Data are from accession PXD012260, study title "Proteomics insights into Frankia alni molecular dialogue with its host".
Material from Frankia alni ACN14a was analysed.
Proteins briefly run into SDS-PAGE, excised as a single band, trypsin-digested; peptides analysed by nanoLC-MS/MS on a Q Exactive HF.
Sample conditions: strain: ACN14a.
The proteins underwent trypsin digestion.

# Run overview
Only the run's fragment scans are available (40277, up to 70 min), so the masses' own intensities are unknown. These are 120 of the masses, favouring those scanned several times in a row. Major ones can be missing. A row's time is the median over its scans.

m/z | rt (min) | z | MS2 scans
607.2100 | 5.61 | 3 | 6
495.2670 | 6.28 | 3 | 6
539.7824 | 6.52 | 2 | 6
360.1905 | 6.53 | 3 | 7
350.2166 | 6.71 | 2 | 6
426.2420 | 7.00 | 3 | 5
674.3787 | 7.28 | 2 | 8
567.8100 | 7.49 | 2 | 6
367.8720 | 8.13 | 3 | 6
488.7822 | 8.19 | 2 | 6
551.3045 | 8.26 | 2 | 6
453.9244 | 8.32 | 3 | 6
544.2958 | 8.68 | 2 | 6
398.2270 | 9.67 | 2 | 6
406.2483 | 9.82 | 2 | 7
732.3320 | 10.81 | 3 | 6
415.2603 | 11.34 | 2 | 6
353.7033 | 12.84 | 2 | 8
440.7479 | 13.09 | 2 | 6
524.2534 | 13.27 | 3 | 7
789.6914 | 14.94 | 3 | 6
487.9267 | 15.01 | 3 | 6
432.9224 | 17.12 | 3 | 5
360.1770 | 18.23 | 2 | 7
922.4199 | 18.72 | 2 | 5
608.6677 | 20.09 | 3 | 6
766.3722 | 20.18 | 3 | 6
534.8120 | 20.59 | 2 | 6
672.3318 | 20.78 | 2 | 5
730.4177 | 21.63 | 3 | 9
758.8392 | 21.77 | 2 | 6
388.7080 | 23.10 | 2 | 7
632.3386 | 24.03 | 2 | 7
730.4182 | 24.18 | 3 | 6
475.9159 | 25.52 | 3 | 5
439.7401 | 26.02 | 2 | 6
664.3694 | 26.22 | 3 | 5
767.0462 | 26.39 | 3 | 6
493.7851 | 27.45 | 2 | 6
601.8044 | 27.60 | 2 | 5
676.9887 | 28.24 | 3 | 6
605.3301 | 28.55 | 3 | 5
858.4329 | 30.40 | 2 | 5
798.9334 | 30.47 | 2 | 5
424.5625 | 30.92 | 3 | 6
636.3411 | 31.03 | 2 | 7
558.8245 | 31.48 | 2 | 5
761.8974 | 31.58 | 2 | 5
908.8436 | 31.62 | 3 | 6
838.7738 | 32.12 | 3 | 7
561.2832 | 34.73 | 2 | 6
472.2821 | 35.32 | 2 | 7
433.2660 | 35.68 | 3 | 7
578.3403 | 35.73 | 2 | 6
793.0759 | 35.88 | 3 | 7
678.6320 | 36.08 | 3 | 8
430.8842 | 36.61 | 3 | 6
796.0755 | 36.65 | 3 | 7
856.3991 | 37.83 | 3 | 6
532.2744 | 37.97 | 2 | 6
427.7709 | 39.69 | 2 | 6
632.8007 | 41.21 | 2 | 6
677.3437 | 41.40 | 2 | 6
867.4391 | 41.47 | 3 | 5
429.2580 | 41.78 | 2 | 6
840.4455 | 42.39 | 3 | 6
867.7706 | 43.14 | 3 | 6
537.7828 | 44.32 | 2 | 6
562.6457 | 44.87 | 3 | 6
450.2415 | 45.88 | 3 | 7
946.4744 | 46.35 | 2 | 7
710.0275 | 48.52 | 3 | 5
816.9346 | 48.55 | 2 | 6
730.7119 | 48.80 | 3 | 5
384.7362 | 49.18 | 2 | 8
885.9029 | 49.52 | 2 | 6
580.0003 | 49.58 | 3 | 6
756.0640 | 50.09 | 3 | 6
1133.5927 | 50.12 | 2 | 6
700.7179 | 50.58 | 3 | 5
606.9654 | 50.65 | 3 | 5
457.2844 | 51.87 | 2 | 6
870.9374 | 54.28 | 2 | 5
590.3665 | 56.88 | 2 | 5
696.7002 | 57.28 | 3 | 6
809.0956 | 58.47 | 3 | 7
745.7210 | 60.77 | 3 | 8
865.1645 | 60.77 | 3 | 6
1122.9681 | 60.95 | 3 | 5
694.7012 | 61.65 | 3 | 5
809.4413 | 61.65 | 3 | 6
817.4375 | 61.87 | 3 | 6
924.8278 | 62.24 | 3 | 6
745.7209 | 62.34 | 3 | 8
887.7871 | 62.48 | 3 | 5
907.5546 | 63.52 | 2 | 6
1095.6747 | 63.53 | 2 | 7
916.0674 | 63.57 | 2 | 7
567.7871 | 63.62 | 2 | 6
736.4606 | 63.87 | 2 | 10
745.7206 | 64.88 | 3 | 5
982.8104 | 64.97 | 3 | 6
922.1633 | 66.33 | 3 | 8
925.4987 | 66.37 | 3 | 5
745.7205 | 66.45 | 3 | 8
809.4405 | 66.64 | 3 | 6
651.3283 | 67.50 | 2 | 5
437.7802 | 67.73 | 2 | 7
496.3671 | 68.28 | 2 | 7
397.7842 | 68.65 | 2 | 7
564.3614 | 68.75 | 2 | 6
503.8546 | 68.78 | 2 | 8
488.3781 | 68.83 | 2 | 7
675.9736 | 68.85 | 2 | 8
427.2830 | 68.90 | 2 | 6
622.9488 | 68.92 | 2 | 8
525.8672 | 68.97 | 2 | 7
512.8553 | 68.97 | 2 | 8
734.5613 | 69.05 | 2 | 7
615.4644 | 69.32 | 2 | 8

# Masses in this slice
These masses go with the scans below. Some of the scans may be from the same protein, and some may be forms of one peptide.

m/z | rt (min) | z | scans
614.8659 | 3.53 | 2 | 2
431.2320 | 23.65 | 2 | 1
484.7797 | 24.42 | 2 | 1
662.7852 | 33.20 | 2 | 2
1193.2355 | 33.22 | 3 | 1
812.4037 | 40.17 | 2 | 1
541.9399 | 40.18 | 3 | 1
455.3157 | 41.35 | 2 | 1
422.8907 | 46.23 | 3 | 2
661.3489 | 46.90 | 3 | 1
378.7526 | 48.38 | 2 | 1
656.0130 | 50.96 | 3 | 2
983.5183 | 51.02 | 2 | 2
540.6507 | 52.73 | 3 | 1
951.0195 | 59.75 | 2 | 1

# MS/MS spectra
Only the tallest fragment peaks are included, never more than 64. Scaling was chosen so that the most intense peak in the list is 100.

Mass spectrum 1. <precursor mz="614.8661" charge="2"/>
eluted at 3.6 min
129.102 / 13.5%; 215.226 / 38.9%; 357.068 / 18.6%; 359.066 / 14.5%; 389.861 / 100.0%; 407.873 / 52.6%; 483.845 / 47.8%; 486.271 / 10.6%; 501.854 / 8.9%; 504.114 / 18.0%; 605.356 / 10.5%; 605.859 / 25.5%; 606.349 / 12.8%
Annotation: {"129.102": "y1-18", "605.859": "precursor-18(2+)", "606.349": "precursor-17(2+)"}
Plausible peptides:
1. KVQSGIVDAALK 55%
From: Coenzyme Q-binding protein COQ10 START domain-containing protein (FRAAL5096, Q0RFK7), if the peptide is right

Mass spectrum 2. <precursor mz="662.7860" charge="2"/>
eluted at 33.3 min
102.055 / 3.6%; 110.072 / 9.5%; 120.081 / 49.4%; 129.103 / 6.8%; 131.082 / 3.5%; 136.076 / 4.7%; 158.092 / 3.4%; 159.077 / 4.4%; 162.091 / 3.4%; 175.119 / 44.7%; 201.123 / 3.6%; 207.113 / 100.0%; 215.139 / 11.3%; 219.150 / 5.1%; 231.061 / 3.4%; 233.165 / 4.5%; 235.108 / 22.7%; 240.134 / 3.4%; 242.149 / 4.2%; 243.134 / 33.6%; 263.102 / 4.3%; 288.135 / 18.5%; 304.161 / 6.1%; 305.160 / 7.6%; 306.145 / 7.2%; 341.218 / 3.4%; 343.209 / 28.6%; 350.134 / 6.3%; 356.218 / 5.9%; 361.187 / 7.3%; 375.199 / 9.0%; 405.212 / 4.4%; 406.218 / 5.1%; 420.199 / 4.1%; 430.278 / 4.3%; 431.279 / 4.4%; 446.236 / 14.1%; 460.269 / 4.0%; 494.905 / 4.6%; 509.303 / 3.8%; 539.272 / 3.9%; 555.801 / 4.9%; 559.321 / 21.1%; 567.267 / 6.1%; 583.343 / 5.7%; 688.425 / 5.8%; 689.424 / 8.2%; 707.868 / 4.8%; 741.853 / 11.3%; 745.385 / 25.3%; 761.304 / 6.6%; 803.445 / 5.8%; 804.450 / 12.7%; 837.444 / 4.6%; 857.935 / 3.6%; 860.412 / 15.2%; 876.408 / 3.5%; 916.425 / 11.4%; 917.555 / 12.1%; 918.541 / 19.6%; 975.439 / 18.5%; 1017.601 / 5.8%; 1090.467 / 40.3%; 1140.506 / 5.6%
Annotation: {"175.119": "y1 +R", "304.161": "y2 +E", "375.199": "y3 +A", "446.236": "y4 +A", "559.321": "y5 +L", "745.385": "y7 +GE", "860.412": "y8 +D", "975.439": "y9 +D", "1090.467": "y10 +D", "235.108": "b2 +SF", "350.134": "b3 +D", "158.092": "y1-17", "207.113": "a2", "215.139": "int. EL-28", "231.061": "int. DD", "243.134": "int. EL", "263.102": "int. FD", "102.055": "imm. E", "120.081": "imm. F"}
Plausible peptides:
1. SFDDDGELAAER 99%
From: NIPSNAP domain-containing protein (FRAAL0400, Q0RTM3)

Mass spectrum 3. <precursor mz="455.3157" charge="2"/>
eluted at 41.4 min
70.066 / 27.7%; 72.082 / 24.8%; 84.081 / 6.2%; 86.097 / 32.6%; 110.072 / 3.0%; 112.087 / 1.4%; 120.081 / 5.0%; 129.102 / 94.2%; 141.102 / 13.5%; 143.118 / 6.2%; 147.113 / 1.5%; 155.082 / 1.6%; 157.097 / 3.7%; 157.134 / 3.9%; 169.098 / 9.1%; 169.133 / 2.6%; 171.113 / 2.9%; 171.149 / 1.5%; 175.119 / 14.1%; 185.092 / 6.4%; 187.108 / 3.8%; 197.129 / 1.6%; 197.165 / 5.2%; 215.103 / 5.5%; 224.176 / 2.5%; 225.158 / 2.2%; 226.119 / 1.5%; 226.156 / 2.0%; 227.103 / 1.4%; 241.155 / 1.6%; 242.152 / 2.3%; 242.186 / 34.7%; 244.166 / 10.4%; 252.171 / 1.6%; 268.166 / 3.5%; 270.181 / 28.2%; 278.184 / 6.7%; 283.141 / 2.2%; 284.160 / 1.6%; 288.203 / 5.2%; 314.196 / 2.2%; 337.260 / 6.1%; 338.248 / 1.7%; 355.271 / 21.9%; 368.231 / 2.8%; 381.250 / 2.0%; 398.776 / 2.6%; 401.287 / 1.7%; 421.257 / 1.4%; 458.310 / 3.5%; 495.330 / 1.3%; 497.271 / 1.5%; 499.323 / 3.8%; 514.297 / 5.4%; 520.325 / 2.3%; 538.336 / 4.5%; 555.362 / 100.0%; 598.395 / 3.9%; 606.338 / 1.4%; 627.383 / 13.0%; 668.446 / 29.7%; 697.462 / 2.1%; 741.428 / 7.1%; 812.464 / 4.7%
Annotation: {"175.119": "y1 +R", "288.203": "y2 +L", "401.287": "y3 +L", "458.310": "y4 +G", "555.362": "y5 +P", "278.184": "y5(2+)", "668.446": "y6 +I", "398.776": "y7(2+) +K", "242.186": "b2 +IK", "355.271": "b3 +I", "538.336": "y5-17", "224.176": "b2-18", "225.158": "b2-17", "337.260": "b3-18", "338.248": "b3-17", "143.118": "int. GL-28", "155.082": "int. PG", "171.113": "int. GL", "268.166": "int. IPG", "381.250": "int. IPGL", "70.066": "imm. P", "84.081": "imm. K-17", "86.097": "imm. L/I", "112.087": "imm. R-17"}
Plausible peptides:
1. IKIPGLLR 99%
From: Coenzyme Q-binding protein COQ10 START domain-containing protein (FRAAL5096, Q0RFK7)

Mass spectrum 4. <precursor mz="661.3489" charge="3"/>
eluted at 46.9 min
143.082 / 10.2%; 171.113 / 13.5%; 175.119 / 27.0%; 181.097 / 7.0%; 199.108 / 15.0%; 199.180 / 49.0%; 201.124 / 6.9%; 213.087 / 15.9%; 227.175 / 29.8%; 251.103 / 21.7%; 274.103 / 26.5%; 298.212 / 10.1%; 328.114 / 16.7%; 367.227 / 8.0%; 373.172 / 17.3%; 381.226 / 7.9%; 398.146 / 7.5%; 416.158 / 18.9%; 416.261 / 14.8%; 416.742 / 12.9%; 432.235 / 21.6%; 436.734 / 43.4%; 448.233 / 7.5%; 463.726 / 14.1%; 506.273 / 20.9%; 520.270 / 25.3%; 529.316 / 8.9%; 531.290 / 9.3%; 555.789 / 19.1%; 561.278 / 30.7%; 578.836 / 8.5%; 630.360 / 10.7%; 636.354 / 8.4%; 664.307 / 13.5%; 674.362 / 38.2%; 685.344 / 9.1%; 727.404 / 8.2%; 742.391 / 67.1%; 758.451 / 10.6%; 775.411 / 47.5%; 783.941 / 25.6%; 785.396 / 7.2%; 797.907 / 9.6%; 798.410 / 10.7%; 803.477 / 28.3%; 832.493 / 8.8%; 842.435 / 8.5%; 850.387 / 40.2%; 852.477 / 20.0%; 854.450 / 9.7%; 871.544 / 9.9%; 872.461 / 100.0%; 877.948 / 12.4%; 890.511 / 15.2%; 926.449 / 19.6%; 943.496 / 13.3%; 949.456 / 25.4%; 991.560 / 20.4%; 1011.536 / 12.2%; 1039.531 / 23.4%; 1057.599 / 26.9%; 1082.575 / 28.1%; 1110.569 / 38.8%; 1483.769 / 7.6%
Annotation: {"175.119": "y1 +R", "432.235": "y3 +AW", "561.278": "y4 +E", "674.362": "y5 +I", "775.411": "y6 +T", "872.461": "y7 +P", "436.734": "y7(2+)", "943.496": "y8 +A", "727.404": "y13(2+)", "783.941": "y14(2+) +L", "852.477": "y15(2+) +H", "416.158": "b3 +DYH", "685.344": "b5 +LR", "926.449": "b8 +PSG", "463.726": "b8(2+)", "1039.531": "b9 +L", "520.270": "b9(2+)", "1110.569": "b10 +A", "555.789": "b10(2+)", "854.450": "y7-18", "398.146": "b3-18", "251.103": "a2", "1011.536": "a9", "1082.575": "a10", "171.113": "int. GL", "181.097": "int. PT-18", "199.108": "int. PT"}
Plausible peptides:
1. DYHLRPSGLAPTIEAWR 99%
From: NIPSNAP domain-containing protein (FRAAL0400, Q0RTM3)
Probably co-isolated: LLAAEPDDVGELKVDVAAR (3+, m/z 661.03): b2 227.175, b3 298.212, y4 416.261, y5 531.290, y6 630.360, y7 758.451, y10 1057.599, y14 1483.769

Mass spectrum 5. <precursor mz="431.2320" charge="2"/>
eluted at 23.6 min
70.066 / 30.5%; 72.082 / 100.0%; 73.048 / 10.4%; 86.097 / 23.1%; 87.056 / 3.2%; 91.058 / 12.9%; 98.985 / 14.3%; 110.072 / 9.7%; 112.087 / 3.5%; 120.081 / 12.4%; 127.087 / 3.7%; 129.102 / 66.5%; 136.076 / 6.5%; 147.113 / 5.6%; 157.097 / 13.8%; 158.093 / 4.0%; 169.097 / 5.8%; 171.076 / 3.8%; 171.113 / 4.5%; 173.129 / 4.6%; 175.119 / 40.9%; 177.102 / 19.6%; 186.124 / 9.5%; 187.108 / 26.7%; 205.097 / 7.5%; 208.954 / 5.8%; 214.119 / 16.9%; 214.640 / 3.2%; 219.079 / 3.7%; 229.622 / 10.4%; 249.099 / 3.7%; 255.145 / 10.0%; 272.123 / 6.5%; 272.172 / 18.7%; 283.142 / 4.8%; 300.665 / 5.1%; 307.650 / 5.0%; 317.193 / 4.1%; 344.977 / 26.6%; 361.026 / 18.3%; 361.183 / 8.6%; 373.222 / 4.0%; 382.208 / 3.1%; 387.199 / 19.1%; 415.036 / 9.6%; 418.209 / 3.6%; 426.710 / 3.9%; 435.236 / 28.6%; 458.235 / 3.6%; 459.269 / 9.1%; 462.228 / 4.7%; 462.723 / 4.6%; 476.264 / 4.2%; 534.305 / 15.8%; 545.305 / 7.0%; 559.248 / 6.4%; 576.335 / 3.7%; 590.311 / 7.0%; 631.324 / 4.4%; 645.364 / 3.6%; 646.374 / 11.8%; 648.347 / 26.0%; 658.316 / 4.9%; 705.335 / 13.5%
Annotation: {"175.119": "y1 +R", "272.172": "y2 +P", "435.236": "y3 +Y", "534.305": "y4 +V", "648.347": "y5 +N", "214.119": "b3 +GGV", "158.093": "y1-17", "255.145": "y2-17", "418.209": "y3-17", "631.324": "y5-17", "87.056": "a2", "186.124": "a3", "70.066": "imm. P", "72.082": "imm. V", "112.087": "imm. R-17", "136.076": "imm. Y"}
Plausible peptides:
1. GGVNVYPR 99%
From: Acyl-CoA synthetase (Long-chain-fatty-acid--CoA ligase) (FRAAL0735, Q0RSQ2)

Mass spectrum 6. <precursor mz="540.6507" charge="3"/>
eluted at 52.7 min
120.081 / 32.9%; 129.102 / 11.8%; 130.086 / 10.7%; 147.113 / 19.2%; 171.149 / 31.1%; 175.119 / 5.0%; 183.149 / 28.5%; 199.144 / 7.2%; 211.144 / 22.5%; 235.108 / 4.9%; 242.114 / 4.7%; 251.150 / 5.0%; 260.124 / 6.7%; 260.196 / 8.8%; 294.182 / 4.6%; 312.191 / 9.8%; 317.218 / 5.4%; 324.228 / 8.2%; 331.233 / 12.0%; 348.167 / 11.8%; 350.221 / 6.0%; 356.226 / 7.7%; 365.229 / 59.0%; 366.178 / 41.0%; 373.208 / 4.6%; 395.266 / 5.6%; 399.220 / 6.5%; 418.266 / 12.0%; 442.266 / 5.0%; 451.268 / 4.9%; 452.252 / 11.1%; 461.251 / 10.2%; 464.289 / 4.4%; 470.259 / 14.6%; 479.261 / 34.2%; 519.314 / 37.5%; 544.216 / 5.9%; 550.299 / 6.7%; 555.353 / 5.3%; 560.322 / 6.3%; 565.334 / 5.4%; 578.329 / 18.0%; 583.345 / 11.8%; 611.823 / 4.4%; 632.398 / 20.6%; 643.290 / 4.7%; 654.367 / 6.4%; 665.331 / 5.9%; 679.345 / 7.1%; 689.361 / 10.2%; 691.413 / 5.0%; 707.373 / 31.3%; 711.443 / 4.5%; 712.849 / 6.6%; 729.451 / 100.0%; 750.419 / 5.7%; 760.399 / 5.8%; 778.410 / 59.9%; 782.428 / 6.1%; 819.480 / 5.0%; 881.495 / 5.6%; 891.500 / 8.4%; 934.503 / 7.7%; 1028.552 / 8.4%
Annotation: {"147.113": "y1 +K", "260.196": "y2 +L", "331.233": "y3 +A", "418.266": "y4 +S", "519.314": "y5 +T", "632.398": "y6 +L", "729.451": "y7 +P", "365.229": "y7(2+)", "366.178": "b3 +EVH", "479.261": "b4 +I", "578.329": "b5 +V", "707.373": "b6 +E", "778.410": "b7 +A", "891.500": "b8 +L", "129.102": "y1-18", "130.086": "y1-17", "711.443": "y7-18", "356.226": "y7-18(2+)", "348.167": "b3-18", "461.251": "b4-18", "560.322": "b5-18", "689.361": "b6-18", "760.399": "b7-18", "451.268": "a4", "750.419": "a7", "183.149": "int. LP-28", "211.144": "int. LP", "242.114": "int. TSA-18", "251.150": "int. HI", "260.124": "int. TSA", "294.182": "int. PLT-18", "312.191": "int. PLT", "324.228": "int. LPL", "350.221": "int. VHI", "373.208": "int. LTSA", "395.266": "int. ALPL", "470.259": "int. PLTSA", "583.345": "int. PLTSAL"}
Plausible peptides:
1. EVHIVEALPLTSALK 99%
From: Acyl-CoA synthetase (Long-chain-fatty-acid--CoA ligase) (FRAAL0735, Q0RSQ2)
Probably co-isolated: FDQNLFGLK (2+, m/z 541.29): y3 317.218, y4 464.289, y6 691.413, y8 934.503

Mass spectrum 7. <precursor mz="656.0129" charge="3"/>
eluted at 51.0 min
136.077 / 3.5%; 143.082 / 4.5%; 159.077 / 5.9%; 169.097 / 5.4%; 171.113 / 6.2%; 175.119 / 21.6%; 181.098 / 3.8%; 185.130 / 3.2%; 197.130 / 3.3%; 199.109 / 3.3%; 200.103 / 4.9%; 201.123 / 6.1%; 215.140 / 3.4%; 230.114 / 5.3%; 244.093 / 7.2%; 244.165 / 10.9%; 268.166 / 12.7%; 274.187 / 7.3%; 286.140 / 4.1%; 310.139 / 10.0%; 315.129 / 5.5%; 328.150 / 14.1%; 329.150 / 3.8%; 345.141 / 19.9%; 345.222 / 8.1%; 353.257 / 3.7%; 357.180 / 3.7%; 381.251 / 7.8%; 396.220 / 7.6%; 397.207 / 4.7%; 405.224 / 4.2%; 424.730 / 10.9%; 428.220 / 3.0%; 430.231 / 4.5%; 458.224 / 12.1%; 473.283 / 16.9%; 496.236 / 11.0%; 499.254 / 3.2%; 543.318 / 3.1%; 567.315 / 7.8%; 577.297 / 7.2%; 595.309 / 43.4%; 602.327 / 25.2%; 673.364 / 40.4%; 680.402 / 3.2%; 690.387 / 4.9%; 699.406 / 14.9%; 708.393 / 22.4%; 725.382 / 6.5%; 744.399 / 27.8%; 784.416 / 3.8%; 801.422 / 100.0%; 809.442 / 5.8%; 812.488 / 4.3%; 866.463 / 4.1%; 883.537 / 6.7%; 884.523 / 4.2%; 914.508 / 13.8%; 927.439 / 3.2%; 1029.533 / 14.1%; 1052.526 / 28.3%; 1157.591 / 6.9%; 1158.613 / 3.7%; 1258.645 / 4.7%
Annotation: {"175.119": "y1 +R", "274.187": "y2 +V", "345.222": "y3 +A", "473.283": "y4 +Q", "602.327": "y5 +E", "673.364": "y6 +A", "744.399": "y7 +A", "801.422": "y8 +G", "914.508": "y9 +L", "1029.533": "y10 +D", "1157.591": "y12 +GA", "1258.645": "y13 +T", "199.109": "b2 +PT", "328.150": "b3 +E", "496.236": "b5 +PA", "595.309": "b6 +V", "708.393": "b7 +I", "809.442": "b8 +T", "866.463": "b9 +G", "1052.526": "b11 +AD", "181.098": "b2-18", "310.139": "b3-18", "577.297": "b6-18", "690.387": "b7-18", "171.113": "a2", "567.315": "a6", "680.402": "a7", "159.077": "int. TG", "169.097": "int. PA", "197.130": "int. IT-18", "215.140": "int. IT", "230.114": "int. TGA", "244.093": "int. GAD", "268.166": "int. PAV", "286.140": "int. DLG", "345.141": "int. TGAD", "357.180": "int. GADL", "381.251": "int. PAVI", "397.207": "int. EPAV"}
Plausible peptides:
1. PTEPAVITGADLGAAEQAVR 99%
From: NIPSNAP domain-containing protein (FRAAL0400, Q0RTM3)
Probably co-isolated: AAGDIAIPADLVGK (2+, m/z 655.87): b2 143.082, b3 200.103, b4 315.129, b6 499.254, y7 699.406, y8 812.488

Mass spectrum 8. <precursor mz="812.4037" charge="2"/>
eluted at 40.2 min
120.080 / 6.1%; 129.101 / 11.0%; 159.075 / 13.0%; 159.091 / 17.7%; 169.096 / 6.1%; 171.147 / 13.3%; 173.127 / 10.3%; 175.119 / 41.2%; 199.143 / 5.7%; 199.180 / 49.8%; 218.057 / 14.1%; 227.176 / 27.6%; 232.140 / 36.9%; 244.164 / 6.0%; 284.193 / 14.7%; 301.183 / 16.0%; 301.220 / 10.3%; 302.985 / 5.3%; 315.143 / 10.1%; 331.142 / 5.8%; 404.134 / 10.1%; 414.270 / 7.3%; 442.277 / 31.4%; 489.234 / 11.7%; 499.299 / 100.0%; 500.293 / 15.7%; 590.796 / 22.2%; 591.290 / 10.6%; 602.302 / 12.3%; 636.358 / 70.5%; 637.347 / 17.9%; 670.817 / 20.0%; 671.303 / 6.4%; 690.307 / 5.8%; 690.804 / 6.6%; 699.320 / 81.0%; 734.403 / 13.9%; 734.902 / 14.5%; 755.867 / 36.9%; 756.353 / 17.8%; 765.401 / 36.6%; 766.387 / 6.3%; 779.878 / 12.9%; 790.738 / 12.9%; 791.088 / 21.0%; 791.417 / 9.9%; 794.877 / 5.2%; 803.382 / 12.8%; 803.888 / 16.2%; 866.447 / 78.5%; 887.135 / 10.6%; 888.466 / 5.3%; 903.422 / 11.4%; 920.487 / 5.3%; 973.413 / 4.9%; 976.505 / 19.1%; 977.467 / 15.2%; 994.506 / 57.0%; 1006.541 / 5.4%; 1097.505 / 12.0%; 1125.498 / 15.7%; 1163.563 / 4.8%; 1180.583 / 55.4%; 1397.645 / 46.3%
Annotation: {"175.119": "y1 +R", "232.140": "y2 +G", "442.277": "y4 +PL", "499.299": "y5 +G", "636.358": "y6 +H", "765.401": "y7 +E", "866.447": "y8 +T", "994.506": "y9 +Q", "1180.583": "y10 +W", "590.796": "y10(2+)", "670.817": "y11(2+) +C(cam)", "1397.645": "y12 +G", "699.320": "y12(2+)", "755.867": "y13(2+) +L", "227.176": "b2 +LL", "284.193": "b3 +G", "976.505": "y9-18", "1163.563": "y10-17", "690.804": "y12-17(2+)", "199.180": "a2", "803.888": "precursor-17(2+)", "218.057": "int. GC(cam)", "315.143": "int. WQ", "331.142": "int. LGC(cam)", "159.091": "imm. W"}
Plausible peptides:
1. LLGC(cam)WQTEHGPLGR 99%
From: NIPSNAP domain-containing protein (FRAAL0400, Q0RTM3)

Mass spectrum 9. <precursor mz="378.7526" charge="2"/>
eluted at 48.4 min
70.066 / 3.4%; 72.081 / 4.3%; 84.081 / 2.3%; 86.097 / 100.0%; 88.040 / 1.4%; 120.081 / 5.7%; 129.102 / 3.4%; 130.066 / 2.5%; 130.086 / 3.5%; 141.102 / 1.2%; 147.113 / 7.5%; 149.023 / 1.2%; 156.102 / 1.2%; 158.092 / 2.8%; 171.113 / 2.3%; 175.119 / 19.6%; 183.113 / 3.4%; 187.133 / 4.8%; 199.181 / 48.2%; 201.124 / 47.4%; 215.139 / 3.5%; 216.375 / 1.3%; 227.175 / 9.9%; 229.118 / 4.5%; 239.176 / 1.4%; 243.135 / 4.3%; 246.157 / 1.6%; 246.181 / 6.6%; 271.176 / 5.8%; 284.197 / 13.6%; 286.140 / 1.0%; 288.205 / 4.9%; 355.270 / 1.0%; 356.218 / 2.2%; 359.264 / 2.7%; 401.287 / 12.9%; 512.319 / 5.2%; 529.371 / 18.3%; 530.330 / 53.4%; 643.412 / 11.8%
Annotation: {"147.113": "y1 +K", "246.181": "y2 +V", "529.371": "y5 +AIV", "643.412": "y6 +N", "129.102": "y1-18", "130.086": "y1-17", "271.176": "a3", "284.197": "int. AIV", "72.081": "imm. V", "84.081": "imm. K-17", "86.097": "imm. L/I"}
Plausible peptides:
1. INAIVVK 50%
From: Coenzyme Q-binding protein COQ10 START domain-containing protein (FRAAL5096, Q0RFK7), if the peptide is right

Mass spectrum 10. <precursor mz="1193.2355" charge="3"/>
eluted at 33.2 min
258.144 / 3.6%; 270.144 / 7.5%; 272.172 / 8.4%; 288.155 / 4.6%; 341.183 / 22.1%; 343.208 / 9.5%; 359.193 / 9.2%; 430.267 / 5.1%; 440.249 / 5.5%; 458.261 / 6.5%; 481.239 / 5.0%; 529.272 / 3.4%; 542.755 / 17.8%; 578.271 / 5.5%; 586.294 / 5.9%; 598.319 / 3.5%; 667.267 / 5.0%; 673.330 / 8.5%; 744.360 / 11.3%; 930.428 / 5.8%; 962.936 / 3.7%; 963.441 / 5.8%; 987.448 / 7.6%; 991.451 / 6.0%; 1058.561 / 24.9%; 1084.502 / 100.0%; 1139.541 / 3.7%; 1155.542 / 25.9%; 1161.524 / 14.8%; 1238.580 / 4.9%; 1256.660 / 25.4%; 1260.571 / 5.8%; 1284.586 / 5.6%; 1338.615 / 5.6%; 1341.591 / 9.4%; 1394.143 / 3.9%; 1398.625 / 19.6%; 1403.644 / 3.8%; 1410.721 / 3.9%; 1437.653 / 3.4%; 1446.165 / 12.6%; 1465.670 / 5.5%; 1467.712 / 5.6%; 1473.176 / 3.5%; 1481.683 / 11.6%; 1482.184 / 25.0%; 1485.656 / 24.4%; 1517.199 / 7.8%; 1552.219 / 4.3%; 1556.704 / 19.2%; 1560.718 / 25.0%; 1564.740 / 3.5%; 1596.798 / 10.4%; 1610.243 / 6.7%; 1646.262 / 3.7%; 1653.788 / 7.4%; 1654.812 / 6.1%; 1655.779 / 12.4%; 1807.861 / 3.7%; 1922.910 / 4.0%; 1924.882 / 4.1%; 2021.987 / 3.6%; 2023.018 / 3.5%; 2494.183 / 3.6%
Annotation: {"272.172": "y2 +PR", "343.208": "y3 +A", "529.272": "y5 +GE", "586.294": "y6 +G", "673.330": "y7 +S", "744.360": "y8 +A", "930.428": "y10 +GE", "987.448": "y11 +G", "1084.502": "y12 +P", "542.755": "y12(2+)", "1155.542": "y13 +A", "578.271": "y13(2+)", "1284.586": "y14 +E", "1341.591": "y15 +G", "1398.625": "y16 +G", "1485.656": "y17 +S", "1556.704": "y18 +A", "1655.779": "y19 +V", "1924.882": "y22 +PGD", "962.936": "y22(2+)", "991.451": "y23(2+) +G", "1161.524": "y27(2+)", "1260.571": "y29(2+) +PT", "1338.615": "y30(2+) +R", "1446.165": "y32(2+) +SQ", "1481.683": "y33(2+) +A", "1517.199": "y34(2+) +A", "1560.718": "y35(2+) +S", "1610.243": "y36(2+) +V", "288.155": "b3 +SLS", "359.193": "b4 +A", "458.261": "b5 +V", "1058.561": "b11", "1256.660": "b13 +PT", "1410.721": "b15 +PG", "1596.798": "b17 +GE", "1922.910": "b21", "2021.987": "b22 +V", "2494.183": "b28", "1394.143": "y31-17(2+)", "1437.653": "y32-17(2+)", "1473.176": "y33-17(2+)", "270.144": "b3-18", "341.183": "b4-18", "440.249": "b5-18", "598.319": "b7-18", "1238.580": "b28-18(2+)", "430.267": "a5", "258.144": "int. SAV", "963.441": "y22(2+) M+1", "1482.184": "y33(2+) M+1"}
Plausible peptides:
1. SLSAVSAASQRPTPGGEGPGDVASGGEAPGGEASGGEAPR 99%
From: Acyl-CoA synthetase (Long-chain-fatty-acid--CoA ligase) (FRAAL0735, Q0RSQ2)

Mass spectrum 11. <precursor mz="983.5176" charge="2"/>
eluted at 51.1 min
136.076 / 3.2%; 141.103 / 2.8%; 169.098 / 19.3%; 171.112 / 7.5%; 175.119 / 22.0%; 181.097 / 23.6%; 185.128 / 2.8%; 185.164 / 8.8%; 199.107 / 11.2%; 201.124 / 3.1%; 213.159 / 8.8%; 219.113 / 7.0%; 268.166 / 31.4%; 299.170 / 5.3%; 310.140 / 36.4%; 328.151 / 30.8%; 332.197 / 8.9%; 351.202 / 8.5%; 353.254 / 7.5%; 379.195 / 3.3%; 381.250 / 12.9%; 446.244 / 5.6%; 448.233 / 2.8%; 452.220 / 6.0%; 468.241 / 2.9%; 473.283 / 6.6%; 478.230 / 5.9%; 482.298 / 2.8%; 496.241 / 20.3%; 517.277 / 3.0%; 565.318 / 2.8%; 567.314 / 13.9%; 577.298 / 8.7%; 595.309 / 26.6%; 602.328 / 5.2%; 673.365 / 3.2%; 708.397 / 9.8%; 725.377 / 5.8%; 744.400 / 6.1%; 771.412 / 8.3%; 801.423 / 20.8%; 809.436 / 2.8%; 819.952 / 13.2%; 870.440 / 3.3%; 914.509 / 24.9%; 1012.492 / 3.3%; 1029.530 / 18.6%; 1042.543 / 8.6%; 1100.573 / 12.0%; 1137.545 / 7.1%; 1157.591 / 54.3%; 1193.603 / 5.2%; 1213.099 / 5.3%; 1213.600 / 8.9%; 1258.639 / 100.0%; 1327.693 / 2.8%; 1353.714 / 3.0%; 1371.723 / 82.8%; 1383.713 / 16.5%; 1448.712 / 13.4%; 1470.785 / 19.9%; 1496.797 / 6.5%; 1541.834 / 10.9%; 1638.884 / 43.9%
The same neutral mass as scan 7, in a different charge state and at about the same time. The peaks in common include that scan's y5, y6, y7, y8, y9, y10, y12 and y13.
Annotation: {"175.119": "y1 +R", "473.283": "y4 +QAV", "602.328": "y5 +E", "673.365": "y6 +A", "744.400": "y7 +A", "801.423": "y8 +G", "914.509": "y9 +L", "1029.530": "y10 +D", "1100.573": "y11 +A", "1157.591": "y12 +G", "1258.639": "y13 +T", "1371.723": "y14 +I", "1470.785": "y15 +V", "1541.834": "y16 +A", "771.412": "y16(2+)", "1638.884": "y17 +P", "819.952": "y17(2+)", "199.107": "b2 +PT", "328.151": "b3 +E", "496.241": "b5 +PA", "595.309": "b6 +V", "708.397": "b7 +I", "809.436": "b8 +T", "1012.492": "y10-17", "1353.714": "y14-18", "181.097": "b2-18", "310.140": "b3-18", "478.230": "b5-18", "577.298": "b6-18", "171.112": "a2", "567.314": "a6", "141.103": "int. PA-28", "169.098": "int. PA", "185.164": "int. VI-28", "213.159": "int. VI", "268.166": "int. PAV", "299.170": "int. QAV", "381.250": "int. PAVI", "482.298": "int. PAVIT"}
Plausible peptides:
1. PTEPAVITGADLGAAEQAVR 99%
From: NIPSNAP domain-containing protein (FRAAL0400, Q0RTM3)

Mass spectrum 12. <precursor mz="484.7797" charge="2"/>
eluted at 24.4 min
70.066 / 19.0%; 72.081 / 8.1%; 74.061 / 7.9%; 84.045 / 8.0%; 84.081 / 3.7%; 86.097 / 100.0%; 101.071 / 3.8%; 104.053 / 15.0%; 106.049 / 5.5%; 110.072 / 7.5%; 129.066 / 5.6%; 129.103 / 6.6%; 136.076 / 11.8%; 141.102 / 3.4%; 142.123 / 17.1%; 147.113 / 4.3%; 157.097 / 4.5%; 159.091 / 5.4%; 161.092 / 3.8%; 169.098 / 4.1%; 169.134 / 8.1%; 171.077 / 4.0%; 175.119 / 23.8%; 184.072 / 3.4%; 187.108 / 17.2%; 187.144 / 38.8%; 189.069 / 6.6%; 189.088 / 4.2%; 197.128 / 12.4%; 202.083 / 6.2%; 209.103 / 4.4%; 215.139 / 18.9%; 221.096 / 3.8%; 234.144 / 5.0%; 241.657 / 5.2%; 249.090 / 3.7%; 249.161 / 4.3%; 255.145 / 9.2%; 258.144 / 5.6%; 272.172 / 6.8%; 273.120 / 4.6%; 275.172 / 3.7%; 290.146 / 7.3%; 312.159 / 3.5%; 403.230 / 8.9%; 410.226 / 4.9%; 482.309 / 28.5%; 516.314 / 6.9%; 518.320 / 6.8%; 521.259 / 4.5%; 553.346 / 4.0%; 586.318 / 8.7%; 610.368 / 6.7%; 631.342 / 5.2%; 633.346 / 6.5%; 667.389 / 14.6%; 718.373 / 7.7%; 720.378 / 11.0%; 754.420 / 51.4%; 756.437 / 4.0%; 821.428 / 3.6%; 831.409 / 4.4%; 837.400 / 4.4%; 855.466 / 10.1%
Annotation: {"175.119": "y1 +R", "272.172": "y2 +P", "482.309": "y4 +PL", "553.346": "y5 +A", "610.368": "y6 +G", "667.389": "y7 +G", "754.420": "y8 +S", "855.466": "y9 +T", "215.139": "b2 +IT", "255.145": "y2-17", "197.128": "b2-18", "187.144": "a2", "101.071": "int. GA-28", "129.066": "int. GA", "141.102": "int. AP-28", "161.092": "int. TS-28", "169.098": "int. AP", "171.077": "int. TS-18", "184.072": "int. SGG-18", "189.088": "int. TS", "202.083": "int. SGG", "273.120": "int. SGGA", "70.066": "imm. P", "74.061": "imm. T", "86.097": "imm. L/I"}
Plausible peptides:
1. ITSGGAPLPR 99%
From: Acyl-CoA synthetase (Long-chain-fatty-acid--CoA ligase) (FRAAL0735, Q0RSQ2)
Probably co-isolated: M(ox)TSDLIDR (2+, m/z 483.73): b2 249.090, y2 290.146, y3 403.230, y4 516.314, y5 631.342, y6 718.373

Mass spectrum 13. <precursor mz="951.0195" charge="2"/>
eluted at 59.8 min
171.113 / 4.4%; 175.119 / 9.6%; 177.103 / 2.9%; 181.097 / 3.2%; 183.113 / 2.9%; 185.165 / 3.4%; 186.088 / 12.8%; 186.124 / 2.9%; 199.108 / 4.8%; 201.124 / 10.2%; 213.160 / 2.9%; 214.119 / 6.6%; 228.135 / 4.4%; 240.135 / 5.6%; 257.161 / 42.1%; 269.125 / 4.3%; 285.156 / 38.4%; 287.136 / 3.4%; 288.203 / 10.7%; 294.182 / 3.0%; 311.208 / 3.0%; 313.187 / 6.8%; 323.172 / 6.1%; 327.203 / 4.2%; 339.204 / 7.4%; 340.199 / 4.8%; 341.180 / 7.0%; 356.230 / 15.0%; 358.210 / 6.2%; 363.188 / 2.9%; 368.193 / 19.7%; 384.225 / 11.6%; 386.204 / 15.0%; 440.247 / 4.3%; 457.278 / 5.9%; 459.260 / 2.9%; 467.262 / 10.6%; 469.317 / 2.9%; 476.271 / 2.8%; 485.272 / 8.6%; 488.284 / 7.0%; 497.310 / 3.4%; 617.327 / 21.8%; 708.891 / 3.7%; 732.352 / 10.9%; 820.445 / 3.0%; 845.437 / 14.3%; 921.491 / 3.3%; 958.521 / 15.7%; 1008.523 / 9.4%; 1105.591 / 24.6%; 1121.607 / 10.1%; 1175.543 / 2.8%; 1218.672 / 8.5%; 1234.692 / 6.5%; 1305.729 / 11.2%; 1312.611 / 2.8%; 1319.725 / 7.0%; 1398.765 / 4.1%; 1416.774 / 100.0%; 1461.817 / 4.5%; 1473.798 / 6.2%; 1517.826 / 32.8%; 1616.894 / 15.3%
Annotation: {"175.119": "y1 +R", "288.203": "y2 +L", "488.284": "y4 +AE", "617.327": "y5 +E", "732.352": "y6 +D", "845.437": "y7 +L", "958.521": "y8 +L", "1105.591": "y9 +F", "1218.672": "y10 +L", "1319.725": "y11 +T", "1416.774": "y12 +P", "708.891": "y12(2+)", "1517.826": "y13 +T", "1616.894": "y14 +V", "186.088": "b3 +AGG", "285.156": "b4 +V", "384.225": "b5 +V", "485.272": "b6 +T", "1398.765": "y12-18", "467.262": "b6-18", "257.161": "a4", "356.230": "a5", "457.278": "a6", "171.113": "int. TP-28", "181.097": "int. TP-18", "183.113": "int. VT-18", "199.108": "int. TP", "201.124": "int. VT", "214.119": "int. GGV", "313.187": "int. GGVV", "459.260": "int. PTLF"}
Plausible peptides:
1. AGGVVTPTLFLLDEAELR 99%
From: Acyl-CoA synthetase (Long-chain-fatty-acid--CoA ligase) (FRAAL0735, Q0RSQ2)
Probably co-isolated: VLGGLGVAIISTSSGLLTDK (2+, m/z 951.05): b2 213.160, b4 327.203, y3 363.188, y4 476.271, b6 497.310, y8 820.445, y9 921.491, y10 1008.523, y11 1121.607, y12 1234.692, y13 1305.729, y15 1461.817

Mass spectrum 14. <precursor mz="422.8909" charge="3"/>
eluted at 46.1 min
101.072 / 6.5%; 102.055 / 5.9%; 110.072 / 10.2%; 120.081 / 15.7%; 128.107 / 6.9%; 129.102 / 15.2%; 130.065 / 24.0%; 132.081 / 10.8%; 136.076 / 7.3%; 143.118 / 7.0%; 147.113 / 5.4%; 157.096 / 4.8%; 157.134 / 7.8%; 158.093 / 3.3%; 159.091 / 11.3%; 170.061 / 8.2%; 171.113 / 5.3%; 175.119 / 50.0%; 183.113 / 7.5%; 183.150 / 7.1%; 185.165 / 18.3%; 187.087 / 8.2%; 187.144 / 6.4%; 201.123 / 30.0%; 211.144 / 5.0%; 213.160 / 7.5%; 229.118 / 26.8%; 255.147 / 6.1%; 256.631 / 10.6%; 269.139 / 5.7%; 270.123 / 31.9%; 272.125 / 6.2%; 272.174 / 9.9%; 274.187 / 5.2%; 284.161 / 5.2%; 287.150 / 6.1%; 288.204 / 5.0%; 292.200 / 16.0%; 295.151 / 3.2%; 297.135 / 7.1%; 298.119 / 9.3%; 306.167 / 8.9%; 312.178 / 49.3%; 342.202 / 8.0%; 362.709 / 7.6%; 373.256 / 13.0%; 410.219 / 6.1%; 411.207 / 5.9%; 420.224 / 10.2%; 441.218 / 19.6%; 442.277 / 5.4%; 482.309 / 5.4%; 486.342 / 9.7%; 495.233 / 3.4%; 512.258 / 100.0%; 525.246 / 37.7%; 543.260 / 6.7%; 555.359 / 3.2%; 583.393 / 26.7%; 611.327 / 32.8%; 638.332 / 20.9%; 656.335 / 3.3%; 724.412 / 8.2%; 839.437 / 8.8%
Annotation: {"175.119": "y1 +R", "312.178": "y2 +H", "441.218": "y3 +E", "512.258": "y4 +A", "256.631": "y4(2+)", "611.327": "y5 +V", "306.167": "y5(2+)", "724.412": "y6 +L", "362.709": "y6(2+)", "839.437": "y7 +D", "420.224": "y7(2+)", "543.260": "b4", "656.335": "b5 +L", "158.093": "y1-17", "295.151": "y2-17", "495.233": "y4-17", "297.135": "b2-18", "298.119": "b2-17", "410.219": "b3-18", "411.207": "b3-17", "525.246": "b4-18", "638.332": "b5-18", "101.072": "a1", "287.150": "a2", "143.118": "int. VA-28", "171.113": "int. VA", "185.165": "int. LV-28", "201.123": "int. LD-28", "213.160": "int. LV", "229.118": "int. LD", "342.202": "int. LDL", "102.055": "imm. E", "110.072": "imm. H", "159.091": "imm. W"}
Plausible peptides:
1. QWLDLVAEHR 99%
From: Acyl-CoA synthetase (Long-chain-fatty-acid--CoA ligase) (FRAAL0735, Q0RSQ2)

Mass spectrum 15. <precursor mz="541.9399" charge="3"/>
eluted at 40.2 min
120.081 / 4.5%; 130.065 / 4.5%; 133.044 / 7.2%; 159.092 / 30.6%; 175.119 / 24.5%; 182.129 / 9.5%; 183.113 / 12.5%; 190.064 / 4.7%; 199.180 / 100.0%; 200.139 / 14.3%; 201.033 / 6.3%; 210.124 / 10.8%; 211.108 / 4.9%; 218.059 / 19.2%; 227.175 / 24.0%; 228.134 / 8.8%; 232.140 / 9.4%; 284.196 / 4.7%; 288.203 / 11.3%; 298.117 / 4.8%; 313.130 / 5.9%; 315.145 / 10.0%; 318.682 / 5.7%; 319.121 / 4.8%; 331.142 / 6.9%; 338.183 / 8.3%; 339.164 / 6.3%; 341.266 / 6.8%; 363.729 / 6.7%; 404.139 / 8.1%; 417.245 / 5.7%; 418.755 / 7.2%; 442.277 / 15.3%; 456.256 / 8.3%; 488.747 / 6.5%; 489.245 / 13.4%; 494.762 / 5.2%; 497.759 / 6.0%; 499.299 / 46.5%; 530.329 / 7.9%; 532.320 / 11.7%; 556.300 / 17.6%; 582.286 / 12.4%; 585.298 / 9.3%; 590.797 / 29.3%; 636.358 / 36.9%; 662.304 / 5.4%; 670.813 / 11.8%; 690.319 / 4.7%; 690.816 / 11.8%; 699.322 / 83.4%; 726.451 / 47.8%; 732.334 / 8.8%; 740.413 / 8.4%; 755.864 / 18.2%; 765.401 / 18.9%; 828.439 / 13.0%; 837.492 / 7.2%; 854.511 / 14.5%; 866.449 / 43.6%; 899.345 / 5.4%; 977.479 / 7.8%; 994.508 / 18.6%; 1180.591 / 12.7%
The same neutral mass as scan 8, at another charge and at about the same time. Recurring here: scan 8's y7, y8, y9, y10, y10(2+), y11(2+), y12(2+) and y13(2+).
Annotation: {"175.119": "y1 +R", "232.140": "y2 +G", "442.277": "y4 +PL", "499.299": "y5 +G", "636.358": "y6 +H", "318.682": "y6(2+)", "765.401": "y7 +E", "866.449": "y8 +T", "994.508": "y9 +Q", "497.759": "y9(2+)", "1180.591": "y10 +W", "590.797": "y10(2+)", "670.813": "y11(2+) +C(cam)", "699.322": "y12(2+) +G", "755.864": "y13(2+) +L", "227.175": "b2 +LL", "284.196": "b3 +G", "977.479": "y9-17", "488.747": "y9-18(2+)", "489.245": "y9-17(2+)", "582.286": "y10-17(2+)", "662.304": "y11-17(2+)", "690.319": "y12-18(2+)", "690.816": "y12-17(2+)", "199.180": "a2", "190.064": "int. GC(cam)-28", "218.059": "int. GC(cam)", "315.145": "int. WQ", "331.142": "int. LGC(cam)", "404.139": "int. GC(cam)W", "133.044": "imm. C(cam)", "159.092": "imm. W"}
Plausible peptides:
1. LLGC(cam)WQTEHGPLGR 99%
From: NIPSNAP domain-containing protein (FRAAL0400, Q0RTM3)
Probably co-isolated: QVQPVIELR (2+, m/z 541.32): b2 228.134, y2 288.203, y3 417.245, y4 530.329, y6 726.451, y7 854.511

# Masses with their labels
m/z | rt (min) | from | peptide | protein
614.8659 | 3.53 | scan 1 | KVQSGIVDAALK (uncertain) | Coenzyme Q-binding protein COQ10 START domain-containing protein (Q0RFK7), if the peptide is right
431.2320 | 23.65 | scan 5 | GGVNVYPR | Acyl-CoA synthetase (Long-chain-fatty-acid--CoA ligase) (Q0RSQ2)
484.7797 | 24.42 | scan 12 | ITSGGAPLPR | Acyl-CoA synthetase (Long-chain-fatty-acid--CoA ligase) (Q0RSQ2)
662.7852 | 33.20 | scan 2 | SFDDDGELAAER | NIPSNAP domain-containing protein (Q0RTM3)
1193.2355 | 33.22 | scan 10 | SLSAVSAASQRPTPGGEGPGDVASGGEAPGGEASGGEAPR | Acyl-CoA synthetase (Long-chain-fatty-acid--CoA ligase) (Q0RSQ2)
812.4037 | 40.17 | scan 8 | LLGC(cam)WQTEHGPLGR | NIPSNAP domain-containing protein (Q0RTM3)
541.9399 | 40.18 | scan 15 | LLGC(cam)WQTEHGPLGR | NIPSNAP domain-containing protein (Q0RTM3)
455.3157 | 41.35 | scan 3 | IKIPGLLR | Coenzyme Q-binding protein COQ10 START domain-containing protein (Q0RFK7)
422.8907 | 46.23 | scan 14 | QWLDLVAEHR | Acyl-CoA synthetase (Long-chain-fatty-acid--CoA ligase) (Q0RSQ2)
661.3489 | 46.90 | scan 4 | DYHLRPSGLAPTIEAWR | NIPSNAP domain-containing protein (Q0RTM3)
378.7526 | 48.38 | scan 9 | INAIVVK (uncertain) | Coenzyme Q-binding protein COQ10 START domain-containing protein (Q0RFK7), if the peptide is right
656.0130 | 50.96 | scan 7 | PTEPAVITGADLGAAEQAVR | NIPSNAP domain-containing protein (Q0RTM3)
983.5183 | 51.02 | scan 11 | PTEPAVITGADLGAAEQAVR | NIPSNAP domain-containing protein (Q0RTM3)
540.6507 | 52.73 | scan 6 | EVHIVEALPLTSALK | Acyl-CoA synthetase (Long-chain-fatty-acid--CoA ligase) (Q0RSQ2)
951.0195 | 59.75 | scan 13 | AGGVVTPTLFLLDEAELR | Acyl-CoA synthetase (Long-chain-fatty-acid--CoA ligase) (Q0RSQ2)

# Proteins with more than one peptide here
- Scans 2, 4, 7, 8, 11 and 15: 4 peptides of NIPSNAP domain-containing protein (FRAAL0400, Q0RTM3). These scans cover residues 2-21, 54-67, 73-84 and 132-148 of its 224 residues.
- Scans 5, 6, 10, 12, 13 and 14: 6 peptides of Acyl-CoA synthetase (Long-chain-fatty-acid--CoA ligase) (FRAAL0735, Q0RSQ2). These scans cover residues 87-104, 275-284, 314-323, 445-452, 514-528 and 536-575 of its 582 residues.